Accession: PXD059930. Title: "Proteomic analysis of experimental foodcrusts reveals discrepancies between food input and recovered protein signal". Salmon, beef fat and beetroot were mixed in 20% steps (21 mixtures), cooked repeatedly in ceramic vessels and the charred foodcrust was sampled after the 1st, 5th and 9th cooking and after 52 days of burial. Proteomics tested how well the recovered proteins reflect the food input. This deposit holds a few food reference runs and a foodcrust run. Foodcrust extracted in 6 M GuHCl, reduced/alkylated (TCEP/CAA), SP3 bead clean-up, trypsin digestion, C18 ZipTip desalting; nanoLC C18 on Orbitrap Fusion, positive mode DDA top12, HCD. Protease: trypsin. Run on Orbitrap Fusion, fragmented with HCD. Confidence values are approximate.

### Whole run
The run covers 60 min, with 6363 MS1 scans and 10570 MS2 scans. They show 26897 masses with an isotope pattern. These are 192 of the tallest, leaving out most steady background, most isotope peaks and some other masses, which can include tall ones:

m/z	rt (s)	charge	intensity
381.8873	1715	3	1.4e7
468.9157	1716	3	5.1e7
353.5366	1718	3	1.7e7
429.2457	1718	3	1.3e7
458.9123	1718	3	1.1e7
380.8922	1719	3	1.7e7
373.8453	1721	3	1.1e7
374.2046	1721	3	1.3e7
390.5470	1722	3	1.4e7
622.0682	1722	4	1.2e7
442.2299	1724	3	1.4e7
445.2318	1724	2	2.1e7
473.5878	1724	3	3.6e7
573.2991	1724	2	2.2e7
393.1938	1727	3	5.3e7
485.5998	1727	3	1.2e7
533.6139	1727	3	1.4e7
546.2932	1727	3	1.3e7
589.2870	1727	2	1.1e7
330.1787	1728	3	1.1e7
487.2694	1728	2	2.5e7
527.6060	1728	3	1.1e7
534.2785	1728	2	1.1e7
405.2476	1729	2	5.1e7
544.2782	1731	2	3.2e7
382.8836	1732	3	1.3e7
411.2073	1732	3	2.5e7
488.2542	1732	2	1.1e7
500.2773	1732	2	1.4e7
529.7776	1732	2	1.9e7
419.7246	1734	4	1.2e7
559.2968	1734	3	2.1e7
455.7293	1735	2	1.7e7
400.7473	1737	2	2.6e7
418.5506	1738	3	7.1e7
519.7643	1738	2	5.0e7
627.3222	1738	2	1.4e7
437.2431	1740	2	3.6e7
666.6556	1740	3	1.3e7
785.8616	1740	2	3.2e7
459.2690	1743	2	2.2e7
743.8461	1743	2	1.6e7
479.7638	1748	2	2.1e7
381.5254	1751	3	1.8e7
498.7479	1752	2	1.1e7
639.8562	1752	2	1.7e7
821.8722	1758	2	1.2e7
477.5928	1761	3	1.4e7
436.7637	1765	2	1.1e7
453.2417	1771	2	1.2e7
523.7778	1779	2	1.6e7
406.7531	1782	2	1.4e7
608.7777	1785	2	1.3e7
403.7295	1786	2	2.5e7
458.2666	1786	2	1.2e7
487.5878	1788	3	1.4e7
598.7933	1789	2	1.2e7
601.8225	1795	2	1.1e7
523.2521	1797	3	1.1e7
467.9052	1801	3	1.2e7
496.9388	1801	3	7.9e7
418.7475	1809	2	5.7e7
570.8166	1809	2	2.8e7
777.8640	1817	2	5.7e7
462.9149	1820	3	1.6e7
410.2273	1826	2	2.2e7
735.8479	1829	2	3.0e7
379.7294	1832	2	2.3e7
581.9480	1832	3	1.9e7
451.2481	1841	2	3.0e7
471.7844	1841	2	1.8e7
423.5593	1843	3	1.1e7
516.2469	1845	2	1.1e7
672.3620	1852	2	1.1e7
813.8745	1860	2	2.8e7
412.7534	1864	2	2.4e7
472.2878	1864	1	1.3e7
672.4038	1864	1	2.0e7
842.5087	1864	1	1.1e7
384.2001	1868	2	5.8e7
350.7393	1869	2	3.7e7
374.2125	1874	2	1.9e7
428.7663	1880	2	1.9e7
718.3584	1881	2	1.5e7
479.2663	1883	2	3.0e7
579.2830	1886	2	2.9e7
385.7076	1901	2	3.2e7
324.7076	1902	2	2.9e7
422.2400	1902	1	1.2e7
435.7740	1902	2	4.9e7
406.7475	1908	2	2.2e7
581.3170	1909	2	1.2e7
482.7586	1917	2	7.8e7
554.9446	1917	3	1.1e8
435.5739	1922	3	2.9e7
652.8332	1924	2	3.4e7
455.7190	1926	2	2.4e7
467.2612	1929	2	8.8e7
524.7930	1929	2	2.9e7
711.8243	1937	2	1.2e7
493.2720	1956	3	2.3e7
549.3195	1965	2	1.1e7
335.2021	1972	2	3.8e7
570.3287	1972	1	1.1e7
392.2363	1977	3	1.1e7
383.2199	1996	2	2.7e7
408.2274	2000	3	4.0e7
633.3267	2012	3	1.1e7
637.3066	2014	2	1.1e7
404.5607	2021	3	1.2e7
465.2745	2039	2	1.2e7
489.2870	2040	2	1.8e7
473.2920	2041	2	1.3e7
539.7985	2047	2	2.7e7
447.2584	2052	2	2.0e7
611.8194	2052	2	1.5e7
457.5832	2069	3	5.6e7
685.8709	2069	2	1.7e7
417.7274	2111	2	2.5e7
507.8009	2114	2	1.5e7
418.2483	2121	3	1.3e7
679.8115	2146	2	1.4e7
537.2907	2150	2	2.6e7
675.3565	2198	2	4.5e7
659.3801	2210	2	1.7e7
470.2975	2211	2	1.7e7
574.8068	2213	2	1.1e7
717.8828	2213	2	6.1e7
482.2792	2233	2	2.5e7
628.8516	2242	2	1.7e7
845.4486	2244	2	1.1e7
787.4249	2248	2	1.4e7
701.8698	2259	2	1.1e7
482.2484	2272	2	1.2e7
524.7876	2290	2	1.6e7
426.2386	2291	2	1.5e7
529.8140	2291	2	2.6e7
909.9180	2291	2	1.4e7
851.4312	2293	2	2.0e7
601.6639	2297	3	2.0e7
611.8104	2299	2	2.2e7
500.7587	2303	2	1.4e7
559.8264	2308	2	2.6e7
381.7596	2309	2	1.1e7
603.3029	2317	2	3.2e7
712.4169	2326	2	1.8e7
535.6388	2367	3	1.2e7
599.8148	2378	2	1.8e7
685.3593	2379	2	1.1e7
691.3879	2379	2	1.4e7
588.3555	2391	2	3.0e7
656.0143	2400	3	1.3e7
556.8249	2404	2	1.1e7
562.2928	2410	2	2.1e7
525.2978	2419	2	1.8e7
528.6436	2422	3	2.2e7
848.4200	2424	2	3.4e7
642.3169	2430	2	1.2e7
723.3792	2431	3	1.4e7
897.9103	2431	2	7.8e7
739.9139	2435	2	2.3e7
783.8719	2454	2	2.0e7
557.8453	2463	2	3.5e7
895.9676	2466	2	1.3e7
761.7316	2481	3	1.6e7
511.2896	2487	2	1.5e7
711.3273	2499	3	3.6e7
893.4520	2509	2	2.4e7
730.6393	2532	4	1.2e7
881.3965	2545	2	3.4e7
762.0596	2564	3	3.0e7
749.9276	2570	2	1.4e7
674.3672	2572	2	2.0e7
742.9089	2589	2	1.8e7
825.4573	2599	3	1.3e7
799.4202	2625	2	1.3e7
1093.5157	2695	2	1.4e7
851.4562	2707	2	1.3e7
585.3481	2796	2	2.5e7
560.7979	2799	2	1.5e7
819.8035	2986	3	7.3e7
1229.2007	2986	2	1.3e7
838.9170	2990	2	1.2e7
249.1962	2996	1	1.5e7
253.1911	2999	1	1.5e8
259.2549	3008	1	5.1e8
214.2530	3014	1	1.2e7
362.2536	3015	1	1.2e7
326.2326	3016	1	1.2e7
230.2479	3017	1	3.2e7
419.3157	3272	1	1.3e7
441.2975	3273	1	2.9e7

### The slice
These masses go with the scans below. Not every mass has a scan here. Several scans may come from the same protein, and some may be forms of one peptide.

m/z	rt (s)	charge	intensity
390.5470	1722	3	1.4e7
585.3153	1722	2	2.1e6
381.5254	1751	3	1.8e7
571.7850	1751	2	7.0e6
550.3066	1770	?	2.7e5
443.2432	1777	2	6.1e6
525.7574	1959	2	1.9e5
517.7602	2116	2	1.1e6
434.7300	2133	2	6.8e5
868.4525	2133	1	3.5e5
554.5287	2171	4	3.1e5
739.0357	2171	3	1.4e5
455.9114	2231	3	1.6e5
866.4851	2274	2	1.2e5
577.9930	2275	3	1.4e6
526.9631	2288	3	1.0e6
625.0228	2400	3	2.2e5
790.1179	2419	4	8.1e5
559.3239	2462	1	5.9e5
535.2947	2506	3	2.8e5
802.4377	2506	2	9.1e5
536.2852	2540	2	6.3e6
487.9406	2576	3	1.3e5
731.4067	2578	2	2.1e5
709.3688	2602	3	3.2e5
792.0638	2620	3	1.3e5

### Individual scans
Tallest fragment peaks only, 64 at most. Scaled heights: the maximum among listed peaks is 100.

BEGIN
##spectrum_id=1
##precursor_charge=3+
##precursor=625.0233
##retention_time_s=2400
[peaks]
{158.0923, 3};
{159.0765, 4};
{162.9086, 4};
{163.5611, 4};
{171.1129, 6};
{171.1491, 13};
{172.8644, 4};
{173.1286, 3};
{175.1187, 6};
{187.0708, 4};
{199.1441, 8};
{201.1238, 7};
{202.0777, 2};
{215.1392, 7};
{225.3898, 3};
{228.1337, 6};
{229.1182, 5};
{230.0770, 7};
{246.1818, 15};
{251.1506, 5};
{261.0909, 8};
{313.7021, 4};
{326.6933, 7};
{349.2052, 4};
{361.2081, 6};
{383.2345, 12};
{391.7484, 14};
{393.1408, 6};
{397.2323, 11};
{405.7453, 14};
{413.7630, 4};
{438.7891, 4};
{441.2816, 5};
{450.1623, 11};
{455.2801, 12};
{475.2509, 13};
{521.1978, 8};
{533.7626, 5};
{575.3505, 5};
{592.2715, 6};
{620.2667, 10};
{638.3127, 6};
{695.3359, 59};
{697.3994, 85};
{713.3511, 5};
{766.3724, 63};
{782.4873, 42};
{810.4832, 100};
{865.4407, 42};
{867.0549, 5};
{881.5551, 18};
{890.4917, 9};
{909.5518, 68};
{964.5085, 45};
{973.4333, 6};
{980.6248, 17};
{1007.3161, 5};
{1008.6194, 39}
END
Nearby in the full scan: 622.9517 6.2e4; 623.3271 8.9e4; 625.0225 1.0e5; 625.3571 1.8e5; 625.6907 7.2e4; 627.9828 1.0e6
Match: LRELANLVVVAGYNDVK, 99%
Source protein: Sucrose synthase (SS1, Q42652)
Marked peaks: {"171.1129": "internal-VA", "171.1491": "internal-VV-CO", "199.1441": "internal-VV", "228.1337": "internal-NL", "230.0770": "internal-ND", "246.1818": "y2", "349.2052": "b6²⁺", "361.2081": "y3", "393.1408": "internal-YND", "397.2323": "b7-NH3²⁺", "405.7453": "b7²⁺", "450.1623": "internal-GYND", "455.2801": "b8²⁺", "475.2509": "y4", "638.3127": "y5", "695.3359": "y6", "697.3994": "b6", "766.3724": "y7", "782.4873": "a7", "810.4832": "b7", "865.4407": "y8", "881.5551": "a8", "909.5518": "b8", "964.5085": "y9", "980.6248": "a9", "1008.6194": "b9"}

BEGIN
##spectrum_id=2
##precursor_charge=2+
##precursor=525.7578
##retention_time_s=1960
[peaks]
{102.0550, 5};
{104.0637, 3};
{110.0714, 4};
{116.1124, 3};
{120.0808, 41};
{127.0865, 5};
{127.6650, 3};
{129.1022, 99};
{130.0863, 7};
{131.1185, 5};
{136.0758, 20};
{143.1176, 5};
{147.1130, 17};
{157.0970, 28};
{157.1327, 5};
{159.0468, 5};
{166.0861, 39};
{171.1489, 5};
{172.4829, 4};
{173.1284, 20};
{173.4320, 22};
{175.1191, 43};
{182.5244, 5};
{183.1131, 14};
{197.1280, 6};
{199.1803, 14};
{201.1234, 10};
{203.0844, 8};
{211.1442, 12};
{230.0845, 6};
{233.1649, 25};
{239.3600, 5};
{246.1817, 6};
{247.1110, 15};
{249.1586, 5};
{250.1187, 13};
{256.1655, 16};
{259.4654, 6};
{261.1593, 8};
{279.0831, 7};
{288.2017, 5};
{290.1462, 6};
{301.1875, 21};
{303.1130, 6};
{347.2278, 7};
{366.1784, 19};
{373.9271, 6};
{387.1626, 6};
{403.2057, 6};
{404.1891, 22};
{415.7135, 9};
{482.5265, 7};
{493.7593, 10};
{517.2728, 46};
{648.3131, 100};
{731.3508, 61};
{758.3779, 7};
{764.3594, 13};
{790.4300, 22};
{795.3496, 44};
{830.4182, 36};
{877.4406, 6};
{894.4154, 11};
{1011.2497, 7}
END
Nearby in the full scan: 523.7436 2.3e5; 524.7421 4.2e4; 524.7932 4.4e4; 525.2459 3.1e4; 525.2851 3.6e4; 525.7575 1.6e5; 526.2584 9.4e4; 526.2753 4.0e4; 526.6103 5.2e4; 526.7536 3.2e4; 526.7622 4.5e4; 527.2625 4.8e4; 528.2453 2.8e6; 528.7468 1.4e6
Match: GVVM(+15.99)MLNDR, 99%
Source protein: Sucrose synthase (SS1, Q42652)
Marked peaks: {"129.1022": "a2", "157.0970": "b2", "175.1191": "y1", "247.1110": "internal-VM(+15.99)", "256.1655": "b3", "279.0831": "internal-M(+15.99)M", "290.1462": "y2", "387.1626": "y3-NH3", "403.2057": "b4", "404.1891": "y3", "493.7593": "precursor-CH4SO²⁺", "517.2728": "y4", "648.3131": "y5", "731.3508": "y6-CH4SO", "795.3496": "y6", "830.4182": "y7-CH4SO", "894.4154": "y7"}

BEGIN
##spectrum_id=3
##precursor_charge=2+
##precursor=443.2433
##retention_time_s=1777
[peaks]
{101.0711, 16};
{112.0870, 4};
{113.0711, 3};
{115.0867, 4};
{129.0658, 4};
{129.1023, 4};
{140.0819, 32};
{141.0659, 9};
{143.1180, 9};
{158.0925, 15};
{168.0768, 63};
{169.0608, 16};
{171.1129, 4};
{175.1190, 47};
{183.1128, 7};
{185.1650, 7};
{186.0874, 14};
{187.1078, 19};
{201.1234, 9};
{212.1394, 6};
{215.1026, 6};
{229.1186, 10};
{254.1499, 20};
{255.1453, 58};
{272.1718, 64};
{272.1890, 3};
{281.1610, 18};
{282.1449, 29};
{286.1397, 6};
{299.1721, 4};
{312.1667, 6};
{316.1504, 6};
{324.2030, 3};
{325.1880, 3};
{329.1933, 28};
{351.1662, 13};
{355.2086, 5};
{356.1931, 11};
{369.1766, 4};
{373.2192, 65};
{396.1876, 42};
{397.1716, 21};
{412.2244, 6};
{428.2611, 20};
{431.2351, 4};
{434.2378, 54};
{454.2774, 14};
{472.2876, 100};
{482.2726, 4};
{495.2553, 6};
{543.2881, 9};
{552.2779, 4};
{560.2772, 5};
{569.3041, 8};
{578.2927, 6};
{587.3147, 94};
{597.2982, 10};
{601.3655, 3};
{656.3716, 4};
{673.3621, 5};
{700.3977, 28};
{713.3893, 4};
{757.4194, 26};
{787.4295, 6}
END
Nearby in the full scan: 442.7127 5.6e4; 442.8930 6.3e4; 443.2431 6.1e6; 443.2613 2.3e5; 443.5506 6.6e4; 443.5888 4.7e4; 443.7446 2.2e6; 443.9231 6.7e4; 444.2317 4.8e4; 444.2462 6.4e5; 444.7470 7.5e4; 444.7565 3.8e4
Match: QGLDVTPR, 99%
Source protein: Sucrose synthase (SS1, Q42652)
Marked peaks: {"101.0711": "a1", "112.0870": "Imm-R-NH3", "143.1180": "internal-GL-CO", "158.0925": "a2", "168.0768": "b2-H2O", "169.0608": "b2-NH3", "171.1129": "internal-GL", "175.1190": "y1", "183.1128": "internal-VT-H2O", "186.0874": "b2", "187.1078": "internal-DV-CO", "201.1234": "internal-VT", "215.1026": "internal-DV", "229.1186": "internal-LD", "255.1453": "y2-NH3", "272.1718": "y2", "281.1610": "b3-H2O", "282.1449": "b3-NH3", "286.1397": "internal-GLD", "299.1721": "b3", "316.1504": "internal-DVT", "355.2086": "y3-H2O", "356.1931": "y3-NH3", "373.2192": "y3", "396.1876": "b4-H2O", "397.1716": "b4-NH3", "434.2378": "precursor-H2O²⁺", "454.2774": "y4-H2O", "472.2876": "y4", "495.2553": "b5-H2O", "569.3041": "y5-H2O", "587.3147": "y5", "700.3977": "y6", "757.4194": "y7"}

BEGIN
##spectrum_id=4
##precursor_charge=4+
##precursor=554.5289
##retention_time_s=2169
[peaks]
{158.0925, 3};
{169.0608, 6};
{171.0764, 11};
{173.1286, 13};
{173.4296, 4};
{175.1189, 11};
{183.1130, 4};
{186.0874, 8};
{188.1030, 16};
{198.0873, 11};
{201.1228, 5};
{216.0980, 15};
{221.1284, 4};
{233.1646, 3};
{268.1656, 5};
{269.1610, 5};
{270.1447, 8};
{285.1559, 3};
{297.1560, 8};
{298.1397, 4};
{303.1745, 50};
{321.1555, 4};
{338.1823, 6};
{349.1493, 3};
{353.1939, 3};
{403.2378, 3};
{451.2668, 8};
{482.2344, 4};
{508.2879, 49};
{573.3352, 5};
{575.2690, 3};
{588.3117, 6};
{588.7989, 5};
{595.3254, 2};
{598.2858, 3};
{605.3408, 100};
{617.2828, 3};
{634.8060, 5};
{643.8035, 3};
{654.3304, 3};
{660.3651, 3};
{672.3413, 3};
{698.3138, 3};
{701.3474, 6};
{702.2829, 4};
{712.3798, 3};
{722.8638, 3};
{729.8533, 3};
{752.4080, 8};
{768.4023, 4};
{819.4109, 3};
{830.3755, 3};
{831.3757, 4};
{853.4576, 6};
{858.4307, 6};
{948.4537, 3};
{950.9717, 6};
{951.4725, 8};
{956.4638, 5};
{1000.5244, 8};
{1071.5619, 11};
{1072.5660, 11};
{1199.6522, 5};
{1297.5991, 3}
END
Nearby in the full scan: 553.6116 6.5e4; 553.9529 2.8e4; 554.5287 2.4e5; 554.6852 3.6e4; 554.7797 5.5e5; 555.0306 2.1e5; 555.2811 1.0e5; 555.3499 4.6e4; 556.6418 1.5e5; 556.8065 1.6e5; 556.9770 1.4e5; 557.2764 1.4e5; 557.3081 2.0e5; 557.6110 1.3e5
Match: NTVGQYESHKAFTFPGLYR, 99%
Source protein: Sucrose synthase (SS1, Q42652)
Marked peaks: {"158.0925": "y1-NH3", "173.1286": "internal-TV-CO", "175.1189": "y1", "183.1130": "internal-TV-H2O", "186.0874": "internal-GQ", "188.1030": "a2", "198.0873": "b2-H2O", "201.1228": "internal-TV", "216.0980": "b2", "268.1656": "internal-PGL", "285.1559": "internal-VGQ", "297.1560": "b3-H2O", "298.1397": "b3-NH3", "303.1745": "y5²⁺", "321.1555": "y2-NH3", "338.1823": "y2", "349.1493": "internal-GQY", "353.1939": "internal-SHK", "451.2668": "y3", "482.2344": "b5-H2O", "508.2879": "y4", "588.3117": "y5-NH3", "605.3408": "y5", "712.3798": "y12²⁺", "752.4080": "y6", "853.4576": "y7", "858.4307": "y14²⁺", "950.9717": "y16²⁺", "951.4725": "y16²⁺ M+1", "1000.5244": "y8", "1071.5619": "y9", "1072.5660": "y9 M+1", "1199.6522": "y10"}

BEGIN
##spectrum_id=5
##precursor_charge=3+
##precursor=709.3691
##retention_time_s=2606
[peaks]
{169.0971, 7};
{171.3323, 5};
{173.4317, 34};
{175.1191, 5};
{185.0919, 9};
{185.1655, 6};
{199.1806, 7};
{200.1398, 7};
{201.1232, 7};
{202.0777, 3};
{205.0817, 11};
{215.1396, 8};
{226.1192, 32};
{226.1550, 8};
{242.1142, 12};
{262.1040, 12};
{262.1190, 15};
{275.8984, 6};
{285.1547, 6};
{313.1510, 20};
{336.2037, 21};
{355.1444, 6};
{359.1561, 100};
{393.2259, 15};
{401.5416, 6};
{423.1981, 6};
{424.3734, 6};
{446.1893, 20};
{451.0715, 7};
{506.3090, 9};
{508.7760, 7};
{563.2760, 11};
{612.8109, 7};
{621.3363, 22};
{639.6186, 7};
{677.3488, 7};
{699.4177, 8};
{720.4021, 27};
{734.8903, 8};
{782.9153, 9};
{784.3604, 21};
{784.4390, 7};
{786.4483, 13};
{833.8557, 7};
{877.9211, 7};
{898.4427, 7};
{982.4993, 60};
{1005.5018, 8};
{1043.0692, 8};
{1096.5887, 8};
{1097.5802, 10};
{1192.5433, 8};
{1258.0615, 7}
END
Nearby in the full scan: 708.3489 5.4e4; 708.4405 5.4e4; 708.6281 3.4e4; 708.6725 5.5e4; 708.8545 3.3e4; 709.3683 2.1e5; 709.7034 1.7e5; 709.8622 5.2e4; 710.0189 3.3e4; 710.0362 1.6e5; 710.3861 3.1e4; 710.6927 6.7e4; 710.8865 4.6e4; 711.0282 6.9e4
Match: VVHGIDVFDPKFNIVSPGAD, 99%
Source protein: Sucrose synthase (SS1, Q42652)
Marked peaks: {"185.0919": "internal-SP", "205.0817": "y2", "226.1192": "internal-PGA", "226.1550": "internal-PK", "242.1142": "internal-SPG", "262.1040": "y3", "262.1190": "internal-FN", "313.1510": "internal-SPGA", "336.2037": "b3", "359.1561": "y4", "393.2259": "b4", "423.1981": "internal-HGID", "446.1893": "y5", "506.3090": "b5", "621.3363": "b6", "699.4177": "internal-PKFNIV", "720.4021": "b7", "734.8903": "b13²⁺", "782.9153": "b14-NH3²⁺", "982.4993": "b9", "1005.5018": "y19-NH3²⁺"}

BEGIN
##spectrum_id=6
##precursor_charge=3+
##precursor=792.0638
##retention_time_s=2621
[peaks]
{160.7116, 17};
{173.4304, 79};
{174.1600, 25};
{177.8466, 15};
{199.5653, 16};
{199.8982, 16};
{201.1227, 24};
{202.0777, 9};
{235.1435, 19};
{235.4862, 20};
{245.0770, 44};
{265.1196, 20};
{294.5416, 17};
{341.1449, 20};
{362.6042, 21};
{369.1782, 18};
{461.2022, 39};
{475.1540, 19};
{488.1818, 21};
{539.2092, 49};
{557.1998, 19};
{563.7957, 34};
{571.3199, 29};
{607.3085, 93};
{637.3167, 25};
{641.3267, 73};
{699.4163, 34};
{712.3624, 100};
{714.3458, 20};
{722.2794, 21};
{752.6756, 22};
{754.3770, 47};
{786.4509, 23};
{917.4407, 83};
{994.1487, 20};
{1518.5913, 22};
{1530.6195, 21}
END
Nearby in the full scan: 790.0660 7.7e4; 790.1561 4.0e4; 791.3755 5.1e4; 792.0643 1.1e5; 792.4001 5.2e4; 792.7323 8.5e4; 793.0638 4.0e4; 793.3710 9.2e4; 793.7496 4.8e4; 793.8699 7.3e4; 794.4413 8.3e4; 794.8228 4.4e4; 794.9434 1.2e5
Match: PKFNIVSPGADM(+15.99)AIYFPFSEK, 65%; else PKFNIVSP(+15.99)GADMAIYFPFSEK, 25%
Source protein: Sucrose synthase (SS1, Q42652)
Marked peaks for the leading candidate: {"341.1449": "internal-PGAD", "369.1782": "y6-NH3²⁺", "461.2022": "internal-PFSE", "488.1818": "internal-PGADM(+15.99)", "563.7957": "b11²⁺", "607.3085": "y5", "637.3167": "b12²⁺", "699.4163": "b6", "754.3770": "y6", "786.4509": "b7", "917.4407": "y7"}

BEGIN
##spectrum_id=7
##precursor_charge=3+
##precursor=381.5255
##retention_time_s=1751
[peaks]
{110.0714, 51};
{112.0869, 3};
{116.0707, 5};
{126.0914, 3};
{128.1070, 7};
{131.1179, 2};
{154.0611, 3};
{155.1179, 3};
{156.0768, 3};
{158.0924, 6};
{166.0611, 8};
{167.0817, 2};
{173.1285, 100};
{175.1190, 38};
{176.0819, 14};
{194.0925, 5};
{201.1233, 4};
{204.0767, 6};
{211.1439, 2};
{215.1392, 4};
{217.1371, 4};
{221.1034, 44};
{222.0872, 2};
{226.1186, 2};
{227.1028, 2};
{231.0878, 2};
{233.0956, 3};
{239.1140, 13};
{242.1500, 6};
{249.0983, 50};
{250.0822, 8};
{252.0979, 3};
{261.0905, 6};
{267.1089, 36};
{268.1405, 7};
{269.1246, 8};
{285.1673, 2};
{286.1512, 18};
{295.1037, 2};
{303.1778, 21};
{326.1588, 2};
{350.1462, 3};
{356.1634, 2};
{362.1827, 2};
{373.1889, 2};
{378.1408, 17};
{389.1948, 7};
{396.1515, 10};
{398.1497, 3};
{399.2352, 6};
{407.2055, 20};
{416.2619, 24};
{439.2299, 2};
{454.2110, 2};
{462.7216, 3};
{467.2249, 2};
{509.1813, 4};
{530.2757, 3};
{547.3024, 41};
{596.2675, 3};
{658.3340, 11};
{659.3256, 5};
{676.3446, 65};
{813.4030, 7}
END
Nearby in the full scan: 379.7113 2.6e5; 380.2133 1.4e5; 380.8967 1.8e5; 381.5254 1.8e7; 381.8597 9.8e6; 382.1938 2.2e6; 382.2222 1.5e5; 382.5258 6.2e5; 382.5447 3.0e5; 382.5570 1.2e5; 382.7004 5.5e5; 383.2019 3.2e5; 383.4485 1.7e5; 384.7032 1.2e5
Match: SLEHEMLQR, 99%
Source protein: Sucrose synthase (SS1, Q42652)
Marked peaks: {"110.0714": "Imm-H", "112.0869": "Imm-R-NH3", "158.0924": "y1-NH3", "173.1285": "a2", "175.1190": "y1", "201.1233": "b2", "233.0956": "internal-EM-CO", "239.1140": "internal-EH-CO", "242.1500": "internal-LQ", "249.0983": "internal-EH-H2O", "261.0905": "internal-EM", "267.1089": "internal-EH", "285.1673": "y2-H2O", "286.1512": "y2-NH3", "303.1778": "y2", "373.1889": "internal-MLQ", "378.1408": "internal-EHE-H2O", "396.1515": "internal-EHE", "398.1497": "internal-HEM", "399.2352": "y3-NH3", "407.2055": "y6²⁺", "416.2619": "y3", "439.2299": "a4", "462.7216": "y7-H2O²⁺", "467.2249": "b4", "530.2757": "y4-NH3", "547.3024": "y4", "596.2675": "b5", "658.3340": "y5-H2O", "676.3446": "y5", "813.4030": "y6"}

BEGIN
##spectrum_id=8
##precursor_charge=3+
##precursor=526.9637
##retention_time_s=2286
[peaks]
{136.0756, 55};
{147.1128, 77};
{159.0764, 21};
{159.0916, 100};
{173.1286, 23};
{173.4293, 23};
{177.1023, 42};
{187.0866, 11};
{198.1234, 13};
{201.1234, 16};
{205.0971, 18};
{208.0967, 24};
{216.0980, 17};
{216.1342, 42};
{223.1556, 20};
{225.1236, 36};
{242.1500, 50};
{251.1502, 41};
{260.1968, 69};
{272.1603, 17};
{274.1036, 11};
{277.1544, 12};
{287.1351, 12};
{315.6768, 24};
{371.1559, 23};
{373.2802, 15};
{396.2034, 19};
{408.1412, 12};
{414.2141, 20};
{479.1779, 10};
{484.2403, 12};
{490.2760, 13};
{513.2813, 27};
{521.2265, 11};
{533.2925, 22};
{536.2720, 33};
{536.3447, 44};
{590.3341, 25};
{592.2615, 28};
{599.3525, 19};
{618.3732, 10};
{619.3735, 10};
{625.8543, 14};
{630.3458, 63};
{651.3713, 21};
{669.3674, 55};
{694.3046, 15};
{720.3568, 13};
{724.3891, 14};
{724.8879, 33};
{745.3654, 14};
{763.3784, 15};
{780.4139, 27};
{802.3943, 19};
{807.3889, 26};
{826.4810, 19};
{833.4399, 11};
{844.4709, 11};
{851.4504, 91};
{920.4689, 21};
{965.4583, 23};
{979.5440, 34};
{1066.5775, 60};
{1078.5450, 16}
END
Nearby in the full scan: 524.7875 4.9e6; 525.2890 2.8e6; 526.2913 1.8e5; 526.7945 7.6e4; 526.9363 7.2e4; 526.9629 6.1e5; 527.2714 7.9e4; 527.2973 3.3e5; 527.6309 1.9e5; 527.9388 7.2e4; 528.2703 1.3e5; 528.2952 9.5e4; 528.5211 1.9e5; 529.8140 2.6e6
Match: LQSALSKAEDYLIK, 99%
Source protein: Sucrose synthase (SS1, Q42652)
Marked peaks: {"136.0756": "Imm-Y", "147.1128": "y1", "159.0764": "internal-SA", "173.1286": "internal-LS-CO", "198.1234": "internal-SK-H2O", "201.1234": "internal-LS", "216.0980": "internal-QS", "216.1342": "internal-SK", "225.1236": "b2-NH3", "242.1500": "b2", "260.1968": "y2", "272.1603": "internal-SAL", "277.1544": "internal-YL", "287.1351": "internal-QSA", "373.2802": "y3", "408.1412": "internal-EDY", "479.1779": "internal-AEDY", "490.2760": "y8²⁺", "521.2265": "internal-EDYL", "536.3447": "y4", "590.3341": "y10²⁺", "625.8543": "y11²⁺", "651.3713": "y5", "669.3674": "y12²⁺", "724.3891": "y13-H2O²⁺", "724.8879": "y13-NH3²⁺", "780.4139": "y6", "833.4399": "y7-H2O", "851.4504": "y7", "979.5440": "y8", "1066.5775": "y9"}

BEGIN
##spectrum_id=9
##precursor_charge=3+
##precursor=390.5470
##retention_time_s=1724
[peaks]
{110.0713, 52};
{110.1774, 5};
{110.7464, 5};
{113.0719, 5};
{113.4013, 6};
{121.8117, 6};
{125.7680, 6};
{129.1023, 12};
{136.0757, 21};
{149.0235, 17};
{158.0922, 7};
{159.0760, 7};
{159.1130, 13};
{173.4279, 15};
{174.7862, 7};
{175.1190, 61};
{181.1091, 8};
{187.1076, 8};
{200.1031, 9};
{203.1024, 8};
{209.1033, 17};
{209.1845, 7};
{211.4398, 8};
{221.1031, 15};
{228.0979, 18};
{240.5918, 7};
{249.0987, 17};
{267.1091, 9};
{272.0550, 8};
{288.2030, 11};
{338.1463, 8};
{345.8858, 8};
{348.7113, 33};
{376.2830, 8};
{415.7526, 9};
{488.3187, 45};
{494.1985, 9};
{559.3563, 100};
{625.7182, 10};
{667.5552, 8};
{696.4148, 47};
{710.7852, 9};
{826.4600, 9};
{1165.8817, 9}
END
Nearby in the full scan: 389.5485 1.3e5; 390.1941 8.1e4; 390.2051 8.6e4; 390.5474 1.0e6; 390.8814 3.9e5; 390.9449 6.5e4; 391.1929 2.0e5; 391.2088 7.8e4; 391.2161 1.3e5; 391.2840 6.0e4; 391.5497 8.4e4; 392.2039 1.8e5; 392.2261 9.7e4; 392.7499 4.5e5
Match: VSGTEHASILR, 95%
Source protein: Sucrose synthase (SS1, Q42652)
Marked peaks: {"110.0713": "Imm-H", "158.0922": "y1-NH3", "159.0760": "internal-GT", "159.1130": "a2", "175.1190": "y1", "181.1091": "internal-HA-CO", "187.1076": "b2", "209.1033": "internal-HA", "249.0987": "internal-EH-H2O", "267.1091": "internal-EH", "288.2030": "y2", "338.1463": "internal-EHA", "348.7113": "y6²⁺", "488.3187": "y4", "559.3563": "y5", "696.4148": "y6"}

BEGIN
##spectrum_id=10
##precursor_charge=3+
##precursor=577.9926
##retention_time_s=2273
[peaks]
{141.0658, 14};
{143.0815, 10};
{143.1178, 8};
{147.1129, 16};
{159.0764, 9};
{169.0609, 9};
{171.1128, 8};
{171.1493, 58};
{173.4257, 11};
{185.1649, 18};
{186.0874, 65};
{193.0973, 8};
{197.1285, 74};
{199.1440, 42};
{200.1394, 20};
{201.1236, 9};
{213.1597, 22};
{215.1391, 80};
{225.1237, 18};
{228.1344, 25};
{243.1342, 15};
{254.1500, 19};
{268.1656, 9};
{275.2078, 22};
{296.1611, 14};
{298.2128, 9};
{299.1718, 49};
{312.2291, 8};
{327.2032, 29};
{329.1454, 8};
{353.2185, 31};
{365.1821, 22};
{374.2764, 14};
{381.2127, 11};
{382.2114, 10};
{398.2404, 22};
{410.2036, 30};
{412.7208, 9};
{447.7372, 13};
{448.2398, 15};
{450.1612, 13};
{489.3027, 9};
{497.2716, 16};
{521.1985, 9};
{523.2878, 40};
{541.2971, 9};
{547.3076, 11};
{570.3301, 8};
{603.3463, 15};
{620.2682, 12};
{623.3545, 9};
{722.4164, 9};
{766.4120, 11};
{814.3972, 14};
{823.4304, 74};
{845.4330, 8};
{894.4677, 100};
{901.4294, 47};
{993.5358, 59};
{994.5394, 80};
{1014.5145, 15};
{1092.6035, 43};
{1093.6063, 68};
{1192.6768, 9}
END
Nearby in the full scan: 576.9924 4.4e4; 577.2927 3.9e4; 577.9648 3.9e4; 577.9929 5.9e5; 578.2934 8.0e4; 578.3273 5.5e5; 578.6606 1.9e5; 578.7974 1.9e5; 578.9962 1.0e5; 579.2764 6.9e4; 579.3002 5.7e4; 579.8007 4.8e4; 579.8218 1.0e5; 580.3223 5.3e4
Match: ELANLVVVAGYNDVKK, 99%
Source protein: Sucrose synthase (SS1, Q42652)
Marked peaks: {"147.1129": "y1", "215.1391": "a2", "225.1237": "b2-H2O", "228.1344": "internal-VAG", "243.1342": "b2", "275.2078": "y2", "296.1611": "b3-H2O", "298.2128": "internal-VVV", "299.1718": "internal-LAN", "312.2291": "internal-LVV", "327.2032": "internal-NLV", "329.1454": "internal-NDV", "374.2764": "y3", "398.2404": "internal-ANLV", "410.2036": "b4-H2O", "447.7372": "y8²⁺", "450.1612": "internal-GYND", "489.3027": "y4", "497.2716": "y9²⁺", "523.2878": "b5-H2O", "541.2971": "b5", "603.3463": "y5", "766.4120": "y6", "823.4304": "y7", "894.4677": "y8", "993.5358": "y9", "1092.6035": "y10"}

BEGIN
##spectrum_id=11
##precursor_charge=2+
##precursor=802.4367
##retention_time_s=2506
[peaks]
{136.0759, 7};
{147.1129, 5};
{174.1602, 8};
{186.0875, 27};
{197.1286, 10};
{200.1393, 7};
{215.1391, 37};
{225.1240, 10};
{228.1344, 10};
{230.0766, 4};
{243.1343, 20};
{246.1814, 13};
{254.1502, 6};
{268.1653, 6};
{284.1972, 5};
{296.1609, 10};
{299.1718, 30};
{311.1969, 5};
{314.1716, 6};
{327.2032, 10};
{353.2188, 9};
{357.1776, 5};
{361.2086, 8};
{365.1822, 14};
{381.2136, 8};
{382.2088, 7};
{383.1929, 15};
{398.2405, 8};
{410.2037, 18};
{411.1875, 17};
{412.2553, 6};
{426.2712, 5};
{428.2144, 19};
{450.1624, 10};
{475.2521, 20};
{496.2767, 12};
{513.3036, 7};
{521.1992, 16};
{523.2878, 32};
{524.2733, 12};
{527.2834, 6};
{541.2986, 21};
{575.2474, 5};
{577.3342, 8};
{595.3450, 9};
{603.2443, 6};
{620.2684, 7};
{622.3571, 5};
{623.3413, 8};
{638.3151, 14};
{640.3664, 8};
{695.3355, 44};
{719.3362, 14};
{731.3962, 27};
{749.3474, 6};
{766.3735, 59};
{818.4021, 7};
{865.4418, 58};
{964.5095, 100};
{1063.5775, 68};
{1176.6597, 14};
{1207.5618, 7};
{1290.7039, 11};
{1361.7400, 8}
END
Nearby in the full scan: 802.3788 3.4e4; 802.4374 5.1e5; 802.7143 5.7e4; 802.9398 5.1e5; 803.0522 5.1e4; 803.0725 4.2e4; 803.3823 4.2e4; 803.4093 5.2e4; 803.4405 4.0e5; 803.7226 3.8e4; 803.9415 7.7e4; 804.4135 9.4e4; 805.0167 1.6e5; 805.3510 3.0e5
Compared with scan 10, this peptide measures about 128.10 Da lighter. The peaks in common include that scan's b2, b5 and y1. Moved by the same mass: that scan's y3 to 246.1814 (y2 here), y4 to 361.2086 (y3 here), y5 to 475.2521 (y4 here), y6 to 638.3151 (y5 here), y7 to 695.3355 (y6 here).
Match: ELANLVVVAGYNDVK, 99%
Source protein: Sucrose synthase (SS1, Q42652)
Marked peaks: {"136.0759": "Imm-Y", "147.1129": "y1", "186.0875": "internal-AN", "200.1393": "internal-NL-CO", "215.1391": "a2", "225.1240": "b2-H2O", "228.1344": "internal-NL", "230.0766": "internal-ND", "243.1343": "b2", "246.1814": "y2", "296.1609": "b3-H2O", "299.1718": "internal-LAN", "314.1716": "b3", "327.2032": "internal-NLV", "361.2086": "y3", "398.2405": "internal-ANLV", "410.2037": "b4-H2O", "411.1875": "b4-NH3", "412.2553": "internal-LANL", "426.2712": "internal-NLVV", "428.2144": "b4", "450.1624": "internal-GYND", "475.2521": "y4", "513.3036": "a5", "523.2878": "b5-H2O", "524.2733": "b5-NH3", "541.2986": "b5", "622.3571": "b6-H2O", "623.3413": "b6-NH3", "638.3151": "y5", "640.3664": "b6", "695.3355": "y6", "749.3474": "y7-NH3", "766.3735": "y7", "865.4418": "y8", "964.5095": "y9", "1063.5775": "y10", "1176.6597": "y11", "1290.7039": "y12", "1361.7400": "y13"}

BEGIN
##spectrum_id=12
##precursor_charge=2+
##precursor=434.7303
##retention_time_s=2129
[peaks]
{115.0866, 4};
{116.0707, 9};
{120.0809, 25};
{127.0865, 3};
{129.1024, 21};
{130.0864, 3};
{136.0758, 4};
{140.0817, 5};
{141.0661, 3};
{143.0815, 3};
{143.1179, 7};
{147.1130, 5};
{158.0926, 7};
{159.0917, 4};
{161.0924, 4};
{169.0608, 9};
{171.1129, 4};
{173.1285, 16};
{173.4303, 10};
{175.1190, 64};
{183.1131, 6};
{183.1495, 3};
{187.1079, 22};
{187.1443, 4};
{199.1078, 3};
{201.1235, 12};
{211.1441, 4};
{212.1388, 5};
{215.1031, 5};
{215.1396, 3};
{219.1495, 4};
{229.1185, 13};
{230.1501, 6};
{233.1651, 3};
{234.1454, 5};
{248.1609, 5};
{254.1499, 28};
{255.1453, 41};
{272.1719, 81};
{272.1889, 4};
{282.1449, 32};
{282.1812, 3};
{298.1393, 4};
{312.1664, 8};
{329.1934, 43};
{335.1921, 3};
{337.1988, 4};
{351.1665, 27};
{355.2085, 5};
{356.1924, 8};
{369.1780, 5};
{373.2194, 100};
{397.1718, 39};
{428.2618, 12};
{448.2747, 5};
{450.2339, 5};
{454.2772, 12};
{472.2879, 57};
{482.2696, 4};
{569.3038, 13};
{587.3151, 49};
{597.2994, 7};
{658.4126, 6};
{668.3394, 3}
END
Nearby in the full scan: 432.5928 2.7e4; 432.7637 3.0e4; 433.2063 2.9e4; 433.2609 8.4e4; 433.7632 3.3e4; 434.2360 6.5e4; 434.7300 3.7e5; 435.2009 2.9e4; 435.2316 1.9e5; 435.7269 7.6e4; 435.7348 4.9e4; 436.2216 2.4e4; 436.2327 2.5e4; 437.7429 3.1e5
Compared with scan 3, this peptide measures about 17.03 Da lighter. The peaks in common include scan 3's y1, y2, y3, y4 and y5. Moved by the same mass: scan 3's b2 to 169.0608, b3 to 282.1449.
Match: (-17.03)-QGLDVTPR, 99%
Source protein: Sucrose synthase (SS1, Q42652)
Marked peaks: {"141.0661": "a2", "143.1179": "internal-GL-CO", "158.0926": "y1-NH3", "169.0608": "b2", "171.1129": "internal-GL", "173.1285": "internal-VT-CO", "175.1190": "y1", "183.1131": "internal-VT-H2O", "187.1079": "internal-DV-CO", "199.1078": "internal-TP", "201.1235": "internal-VT", "215.1031": "internal-DV", "229.1185": "internal-LD", "254.1499": "a3", "255.1453": "y2-NH3", "272.1719": "y2", "282.1449": "b3", "355.2085": "y3-H2O", "356.1924": "y3-NH3", "369.1780": "a4", "373.2194": "y3", "397.1718": "b4", "454.2772": "y4-H2O", "472.2879": "y4", "569.3038": "y5-H2O", "587.3151": "y5"}

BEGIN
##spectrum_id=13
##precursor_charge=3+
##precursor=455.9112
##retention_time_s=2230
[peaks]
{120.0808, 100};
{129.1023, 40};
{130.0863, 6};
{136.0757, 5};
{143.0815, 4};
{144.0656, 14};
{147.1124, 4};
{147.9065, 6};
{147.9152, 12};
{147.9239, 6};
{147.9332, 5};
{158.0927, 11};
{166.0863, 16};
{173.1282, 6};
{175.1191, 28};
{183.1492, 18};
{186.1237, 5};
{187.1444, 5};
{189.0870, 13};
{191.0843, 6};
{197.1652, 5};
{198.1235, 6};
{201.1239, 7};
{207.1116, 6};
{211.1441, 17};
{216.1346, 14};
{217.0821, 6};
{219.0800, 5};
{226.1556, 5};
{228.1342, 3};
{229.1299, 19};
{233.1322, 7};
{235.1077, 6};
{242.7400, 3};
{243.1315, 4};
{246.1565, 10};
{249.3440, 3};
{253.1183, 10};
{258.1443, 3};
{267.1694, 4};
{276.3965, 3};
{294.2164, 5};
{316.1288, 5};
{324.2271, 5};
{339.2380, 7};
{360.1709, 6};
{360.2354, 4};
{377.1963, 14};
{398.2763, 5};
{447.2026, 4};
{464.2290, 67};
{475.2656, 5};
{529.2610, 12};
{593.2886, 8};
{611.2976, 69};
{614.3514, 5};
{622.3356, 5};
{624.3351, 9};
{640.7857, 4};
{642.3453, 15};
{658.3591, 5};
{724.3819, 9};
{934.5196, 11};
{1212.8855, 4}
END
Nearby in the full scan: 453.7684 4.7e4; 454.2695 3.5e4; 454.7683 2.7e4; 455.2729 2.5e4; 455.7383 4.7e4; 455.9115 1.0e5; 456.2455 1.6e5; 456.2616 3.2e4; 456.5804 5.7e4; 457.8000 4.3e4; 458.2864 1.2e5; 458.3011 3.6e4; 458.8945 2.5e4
Match: DTSKPIIFSMAR, 99%
Source protein: Sucrose synthase (SS1, Q42652)
Marked peaks: {"120.0808": "Imm-F", "158.0927": "y1-NH3", "175.1191": "y1", "183.1492": "internal-PI-CO", "189.0870": "a2", "191.0843": "internal-SM-CO", "198.1235": "internal-SK-H2O", "207.1116": "internal-FS-CO", "211.1441": "internal-PI", "216.1346": "internal-SK", "217.0821": "b2", "219.0800": "internal-SM", "226.1556": "internal-KP", "229.1299": "y2-NH3", "235.1077": "internal-FS", "246.1565": "y2", "324.2271": "internal-PII", "339.2380": "internal-KPI", "360.1709": "y3-NH3", "377.1963": "y3", "447.2026": "y4-NH3", "464.2290": "y4", "529.2610": "b5", "593.2886": "y5-H2O", "611.2976": "y5", "614.3514": "a6", "624.3351": "b6-H2O", "642.3453": "b6", "724.3819": "y6", "934.5196": "y8"}

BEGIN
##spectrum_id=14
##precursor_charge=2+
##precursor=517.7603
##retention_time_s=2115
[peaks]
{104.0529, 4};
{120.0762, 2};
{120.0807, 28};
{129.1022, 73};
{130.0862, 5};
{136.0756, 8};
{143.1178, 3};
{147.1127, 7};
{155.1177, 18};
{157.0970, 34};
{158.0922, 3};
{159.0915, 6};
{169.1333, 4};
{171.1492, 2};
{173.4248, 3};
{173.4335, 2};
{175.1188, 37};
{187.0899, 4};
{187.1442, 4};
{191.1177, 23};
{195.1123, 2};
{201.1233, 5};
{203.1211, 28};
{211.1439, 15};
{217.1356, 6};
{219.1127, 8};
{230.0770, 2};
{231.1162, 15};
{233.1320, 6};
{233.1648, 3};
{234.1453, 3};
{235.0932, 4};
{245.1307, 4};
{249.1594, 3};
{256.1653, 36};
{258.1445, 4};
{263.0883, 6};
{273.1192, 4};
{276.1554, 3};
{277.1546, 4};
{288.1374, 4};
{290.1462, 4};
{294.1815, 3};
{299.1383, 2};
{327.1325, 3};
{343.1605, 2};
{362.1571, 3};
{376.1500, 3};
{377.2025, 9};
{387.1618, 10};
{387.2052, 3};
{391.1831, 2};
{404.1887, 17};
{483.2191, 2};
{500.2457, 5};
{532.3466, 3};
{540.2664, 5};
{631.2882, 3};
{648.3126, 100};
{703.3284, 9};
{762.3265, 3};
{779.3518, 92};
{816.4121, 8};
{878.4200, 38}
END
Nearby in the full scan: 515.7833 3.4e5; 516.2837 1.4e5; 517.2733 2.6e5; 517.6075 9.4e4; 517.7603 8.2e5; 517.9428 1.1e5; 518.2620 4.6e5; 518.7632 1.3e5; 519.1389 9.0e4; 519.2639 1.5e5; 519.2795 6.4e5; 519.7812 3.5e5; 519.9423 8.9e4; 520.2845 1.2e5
Against scan 2, this peptide measures about 15.99 Da lighter. Recurring here: scan 2's b2, b3, y1, y2, y3 and y5. Moved by the same mass: scan 2's b4 to 387.2052, y6 to 779.3518, y7 to 878.4200.
Match: GVVMMLNDR, 99%
Source protein: Sucrose synthase (SS1, Q42652)
Marked peaks: {"104.0529": "Imm-M", "129.1022": "a2", "157.0970": "b2", "158.0922": "y1-NH3", "175.1188": "y1", "203.1211": "internal-VM-CO", "217.1356": "internal-ML-CO", "230.0770": "internal-ND", "231.1162": "internal-VM", "235.0932": "internal-MM-CO", "245.1307": "internal-ML", "256.1653": "b3", "263.0883": "internal-MM", "273.1192": "y2-NH3", "290.1462": "y2", "343.1605": "internal-LND", "362.1571": "internal-VMM", "387.1618": "y3-NH3", "387.2052": "b4", "404.1887": "y3", "631.2882": "y5-NH3", "648.3126": "y5", "762.3265": "y6-NH3", "779.3518": "y6", "878.4200": "y7"}

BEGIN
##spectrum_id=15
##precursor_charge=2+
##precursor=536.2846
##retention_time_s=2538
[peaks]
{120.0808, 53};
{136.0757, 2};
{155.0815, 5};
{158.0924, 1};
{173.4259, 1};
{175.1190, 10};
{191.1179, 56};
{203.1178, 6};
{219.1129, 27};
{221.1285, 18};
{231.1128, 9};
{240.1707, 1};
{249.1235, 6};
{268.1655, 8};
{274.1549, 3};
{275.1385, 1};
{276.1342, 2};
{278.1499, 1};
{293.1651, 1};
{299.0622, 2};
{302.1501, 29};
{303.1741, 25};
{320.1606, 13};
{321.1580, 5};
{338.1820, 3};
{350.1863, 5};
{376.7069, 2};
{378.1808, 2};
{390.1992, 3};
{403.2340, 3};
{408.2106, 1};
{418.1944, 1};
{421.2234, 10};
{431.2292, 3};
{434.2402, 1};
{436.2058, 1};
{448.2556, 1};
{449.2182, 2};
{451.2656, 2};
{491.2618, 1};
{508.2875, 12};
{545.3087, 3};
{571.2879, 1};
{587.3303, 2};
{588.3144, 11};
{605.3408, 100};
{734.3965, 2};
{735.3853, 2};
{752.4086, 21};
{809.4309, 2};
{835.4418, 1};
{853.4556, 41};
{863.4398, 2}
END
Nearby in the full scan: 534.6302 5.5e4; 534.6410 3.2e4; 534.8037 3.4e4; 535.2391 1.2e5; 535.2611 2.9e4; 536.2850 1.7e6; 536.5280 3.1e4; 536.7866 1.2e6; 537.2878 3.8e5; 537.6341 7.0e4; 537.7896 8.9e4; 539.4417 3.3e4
Against scan 4, this peptide measures about 1143.53 Da lighter. The peaks in common include that scan's y1, y2, y3, y4, y5, y5²⁺, y6 and y7.
Match: AFTFPGLYR, 99%
Source protein: Sucrose synthase (SS1, Q42652)
Marked peaks: {"120.0808": "Imm-F", "136.0757": "Imm-Y", "155.0815": "internal-PG", "158.0924": "y1-NH3", "175.1190": "y1", "191.1179": "a2", "219.1129": "b2", "221.1285": "internal-FT-CO", "231.1128": "internal-FT-H2O", "249.1235": "internal-FT", "268.1655": "internal-PGL", "302.1501": "b3-H2O", "303.1741": "y5²⁺", "320.1606": "b3", "321.1580": "y2-NH3", "338.1820": "y2", "376.7069": "y6²⁺", "431.2292": "internal-PGLY", "434.2402": "y3-NH3", "449.2182": "b4-H2O", "451.2656": "y3", "491.2618": "y4-NH3", "508.2875": "y4", "588.3144": "y5-NH3", "605.3408": "y5", "735.3853": "y6-NH3", "752.4086": "y6", "835.4418": "y7-H2O", "853.4556": "y7"}

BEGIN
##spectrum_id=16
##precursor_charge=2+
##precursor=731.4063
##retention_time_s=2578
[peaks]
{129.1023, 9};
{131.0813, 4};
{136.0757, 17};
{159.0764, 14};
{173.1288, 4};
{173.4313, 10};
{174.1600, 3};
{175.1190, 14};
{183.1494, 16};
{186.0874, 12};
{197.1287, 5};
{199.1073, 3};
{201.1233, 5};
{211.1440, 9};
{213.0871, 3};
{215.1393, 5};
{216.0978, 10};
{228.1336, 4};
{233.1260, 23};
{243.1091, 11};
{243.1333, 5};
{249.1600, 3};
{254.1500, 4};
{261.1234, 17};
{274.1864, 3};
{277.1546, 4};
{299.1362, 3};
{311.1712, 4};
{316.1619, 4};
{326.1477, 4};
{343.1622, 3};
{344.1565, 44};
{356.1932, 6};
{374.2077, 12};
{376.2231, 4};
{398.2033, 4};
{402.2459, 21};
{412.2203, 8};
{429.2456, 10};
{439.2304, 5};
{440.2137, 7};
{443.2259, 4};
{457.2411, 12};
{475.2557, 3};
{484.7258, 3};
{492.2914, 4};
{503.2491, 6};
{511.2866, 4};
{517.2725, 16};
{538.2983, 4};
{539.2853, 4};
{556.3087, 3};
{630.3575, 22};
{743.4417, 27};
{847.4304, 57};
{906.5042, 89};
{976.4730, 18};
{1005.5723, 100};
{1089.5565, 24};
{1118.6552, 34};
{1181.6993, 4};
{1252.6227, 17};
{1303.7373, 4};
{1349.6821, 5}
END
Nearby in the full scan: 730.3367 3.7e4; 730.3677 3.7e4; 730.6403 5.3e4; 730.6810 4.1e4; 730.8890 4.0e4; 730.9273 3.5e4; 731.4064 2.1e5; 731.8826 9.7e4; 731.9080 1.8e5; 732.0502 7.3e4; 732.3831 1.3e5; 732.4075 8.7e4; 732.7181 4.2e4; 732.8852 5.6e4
Match: TGGQIVYILDQVR, 99%
Source protein: Sucrose synthase (SS1, Q42652)
Marked peaks: {"131.0813": "a2", "136.0757": "Imm-Y", "159.0764": "b2", "175.1190": "y1", "186.0874": "internal-GQ", "216.0978": "b3", "228.1336": "internal-QV", "243.1091": "internal-GGQ", "249.1600": "internal-YI-CO", "274.1864": "y2", "277.1546": "internal-YI", "316.1619": "a4", "326.1477": "b4-H2O", "343.1622": "internal-DQV", "344.1565": "b4", "356.1932": "internal-GGQI", "376.2231": "internal-IVY", "402.2459": "y3", "429.2456": "a5", "439.2304": "b5-H2O", "440.2137": "b5-NH3", "457.2411": "b5", "517.2725": "y4", "538.2983": "b6-H2O", "539.2853": "b6-NH3", "556.3087": "b6", "630.3575": "y5", "743.4417": "y6", "906.5042": "y7", "1005.5723": "y8", "1118.6552": "y9", "1303.7373": "y11"}

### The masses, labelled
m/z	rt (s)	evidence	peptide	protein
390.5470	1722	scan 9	VSGTEHASILR	SS1
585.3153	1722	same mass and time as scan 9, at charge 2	VSGTEHASILR	SS1
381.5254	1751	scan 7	SLEHEMLQR	SS1
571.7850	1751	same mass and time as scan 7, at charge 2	SLEHEMLQR	SS1
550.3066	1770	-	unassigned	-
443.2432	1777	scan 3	QGLDVTPR	SS1
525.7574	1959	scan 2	GVVM(+15.99)MLNDR	SS1
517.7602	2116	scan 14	GVVMMLNDR	SS1
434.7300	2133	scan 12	(-17.03)-QGLDVTPR	SS1
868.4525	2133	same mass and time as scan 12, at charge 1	(-17.03)-QGLDVTPR	SS1
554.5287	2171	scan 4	NTVGQYESHKAFTFPGLYR	SS1
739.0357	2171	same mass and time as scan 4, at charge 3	NTVGQYESHKAFTFPGLYR	SS1
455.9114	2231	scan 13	DTSKPIIFSMAR	SS1
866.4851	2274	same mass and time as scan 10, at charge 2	ELANLVVVAGYNDVKK	SS1
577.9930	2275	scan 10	ELANLVVVAGYNDVKK	SS1
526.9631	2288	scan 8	LQSALSKAEDYLIK	SS1
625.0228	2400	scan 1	LRELANLVVVAGYNDVK	SS1
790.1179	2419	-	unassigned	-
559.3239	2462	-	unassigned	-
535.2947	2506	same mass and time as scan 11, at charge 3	ELANLVVVAGYNDVK	SS1
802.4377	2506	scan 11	ELANLVVVAGYNDVK	SS1
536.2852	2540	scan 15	AFTFPGLYR	SS1
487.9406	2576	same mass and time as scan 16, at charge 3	TGGQIVYILDQVR	SS1
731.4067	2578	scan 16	TGGQIVYILDQVR	SS1
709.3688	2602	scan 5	VVHGIDVFDPKFNIVSPGAD	SS1
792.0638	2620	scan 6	PKFNIVSPGADM(+15.99)AIYFPFSEK (site uncertain)	SS1

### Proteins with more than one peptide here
- Scans 1, 2, 3, 4, 5, 6, 7, 8, 9, 10, 11, 12, 13, 14, 15 and 16: 14 peptides of Sucrose synthase (SS1, Q42652). These scans cover residues 134-142, 149-162, 244-265, 269-276, 299-309, 434-482, 513-524 and 544-561 of its 766 residues.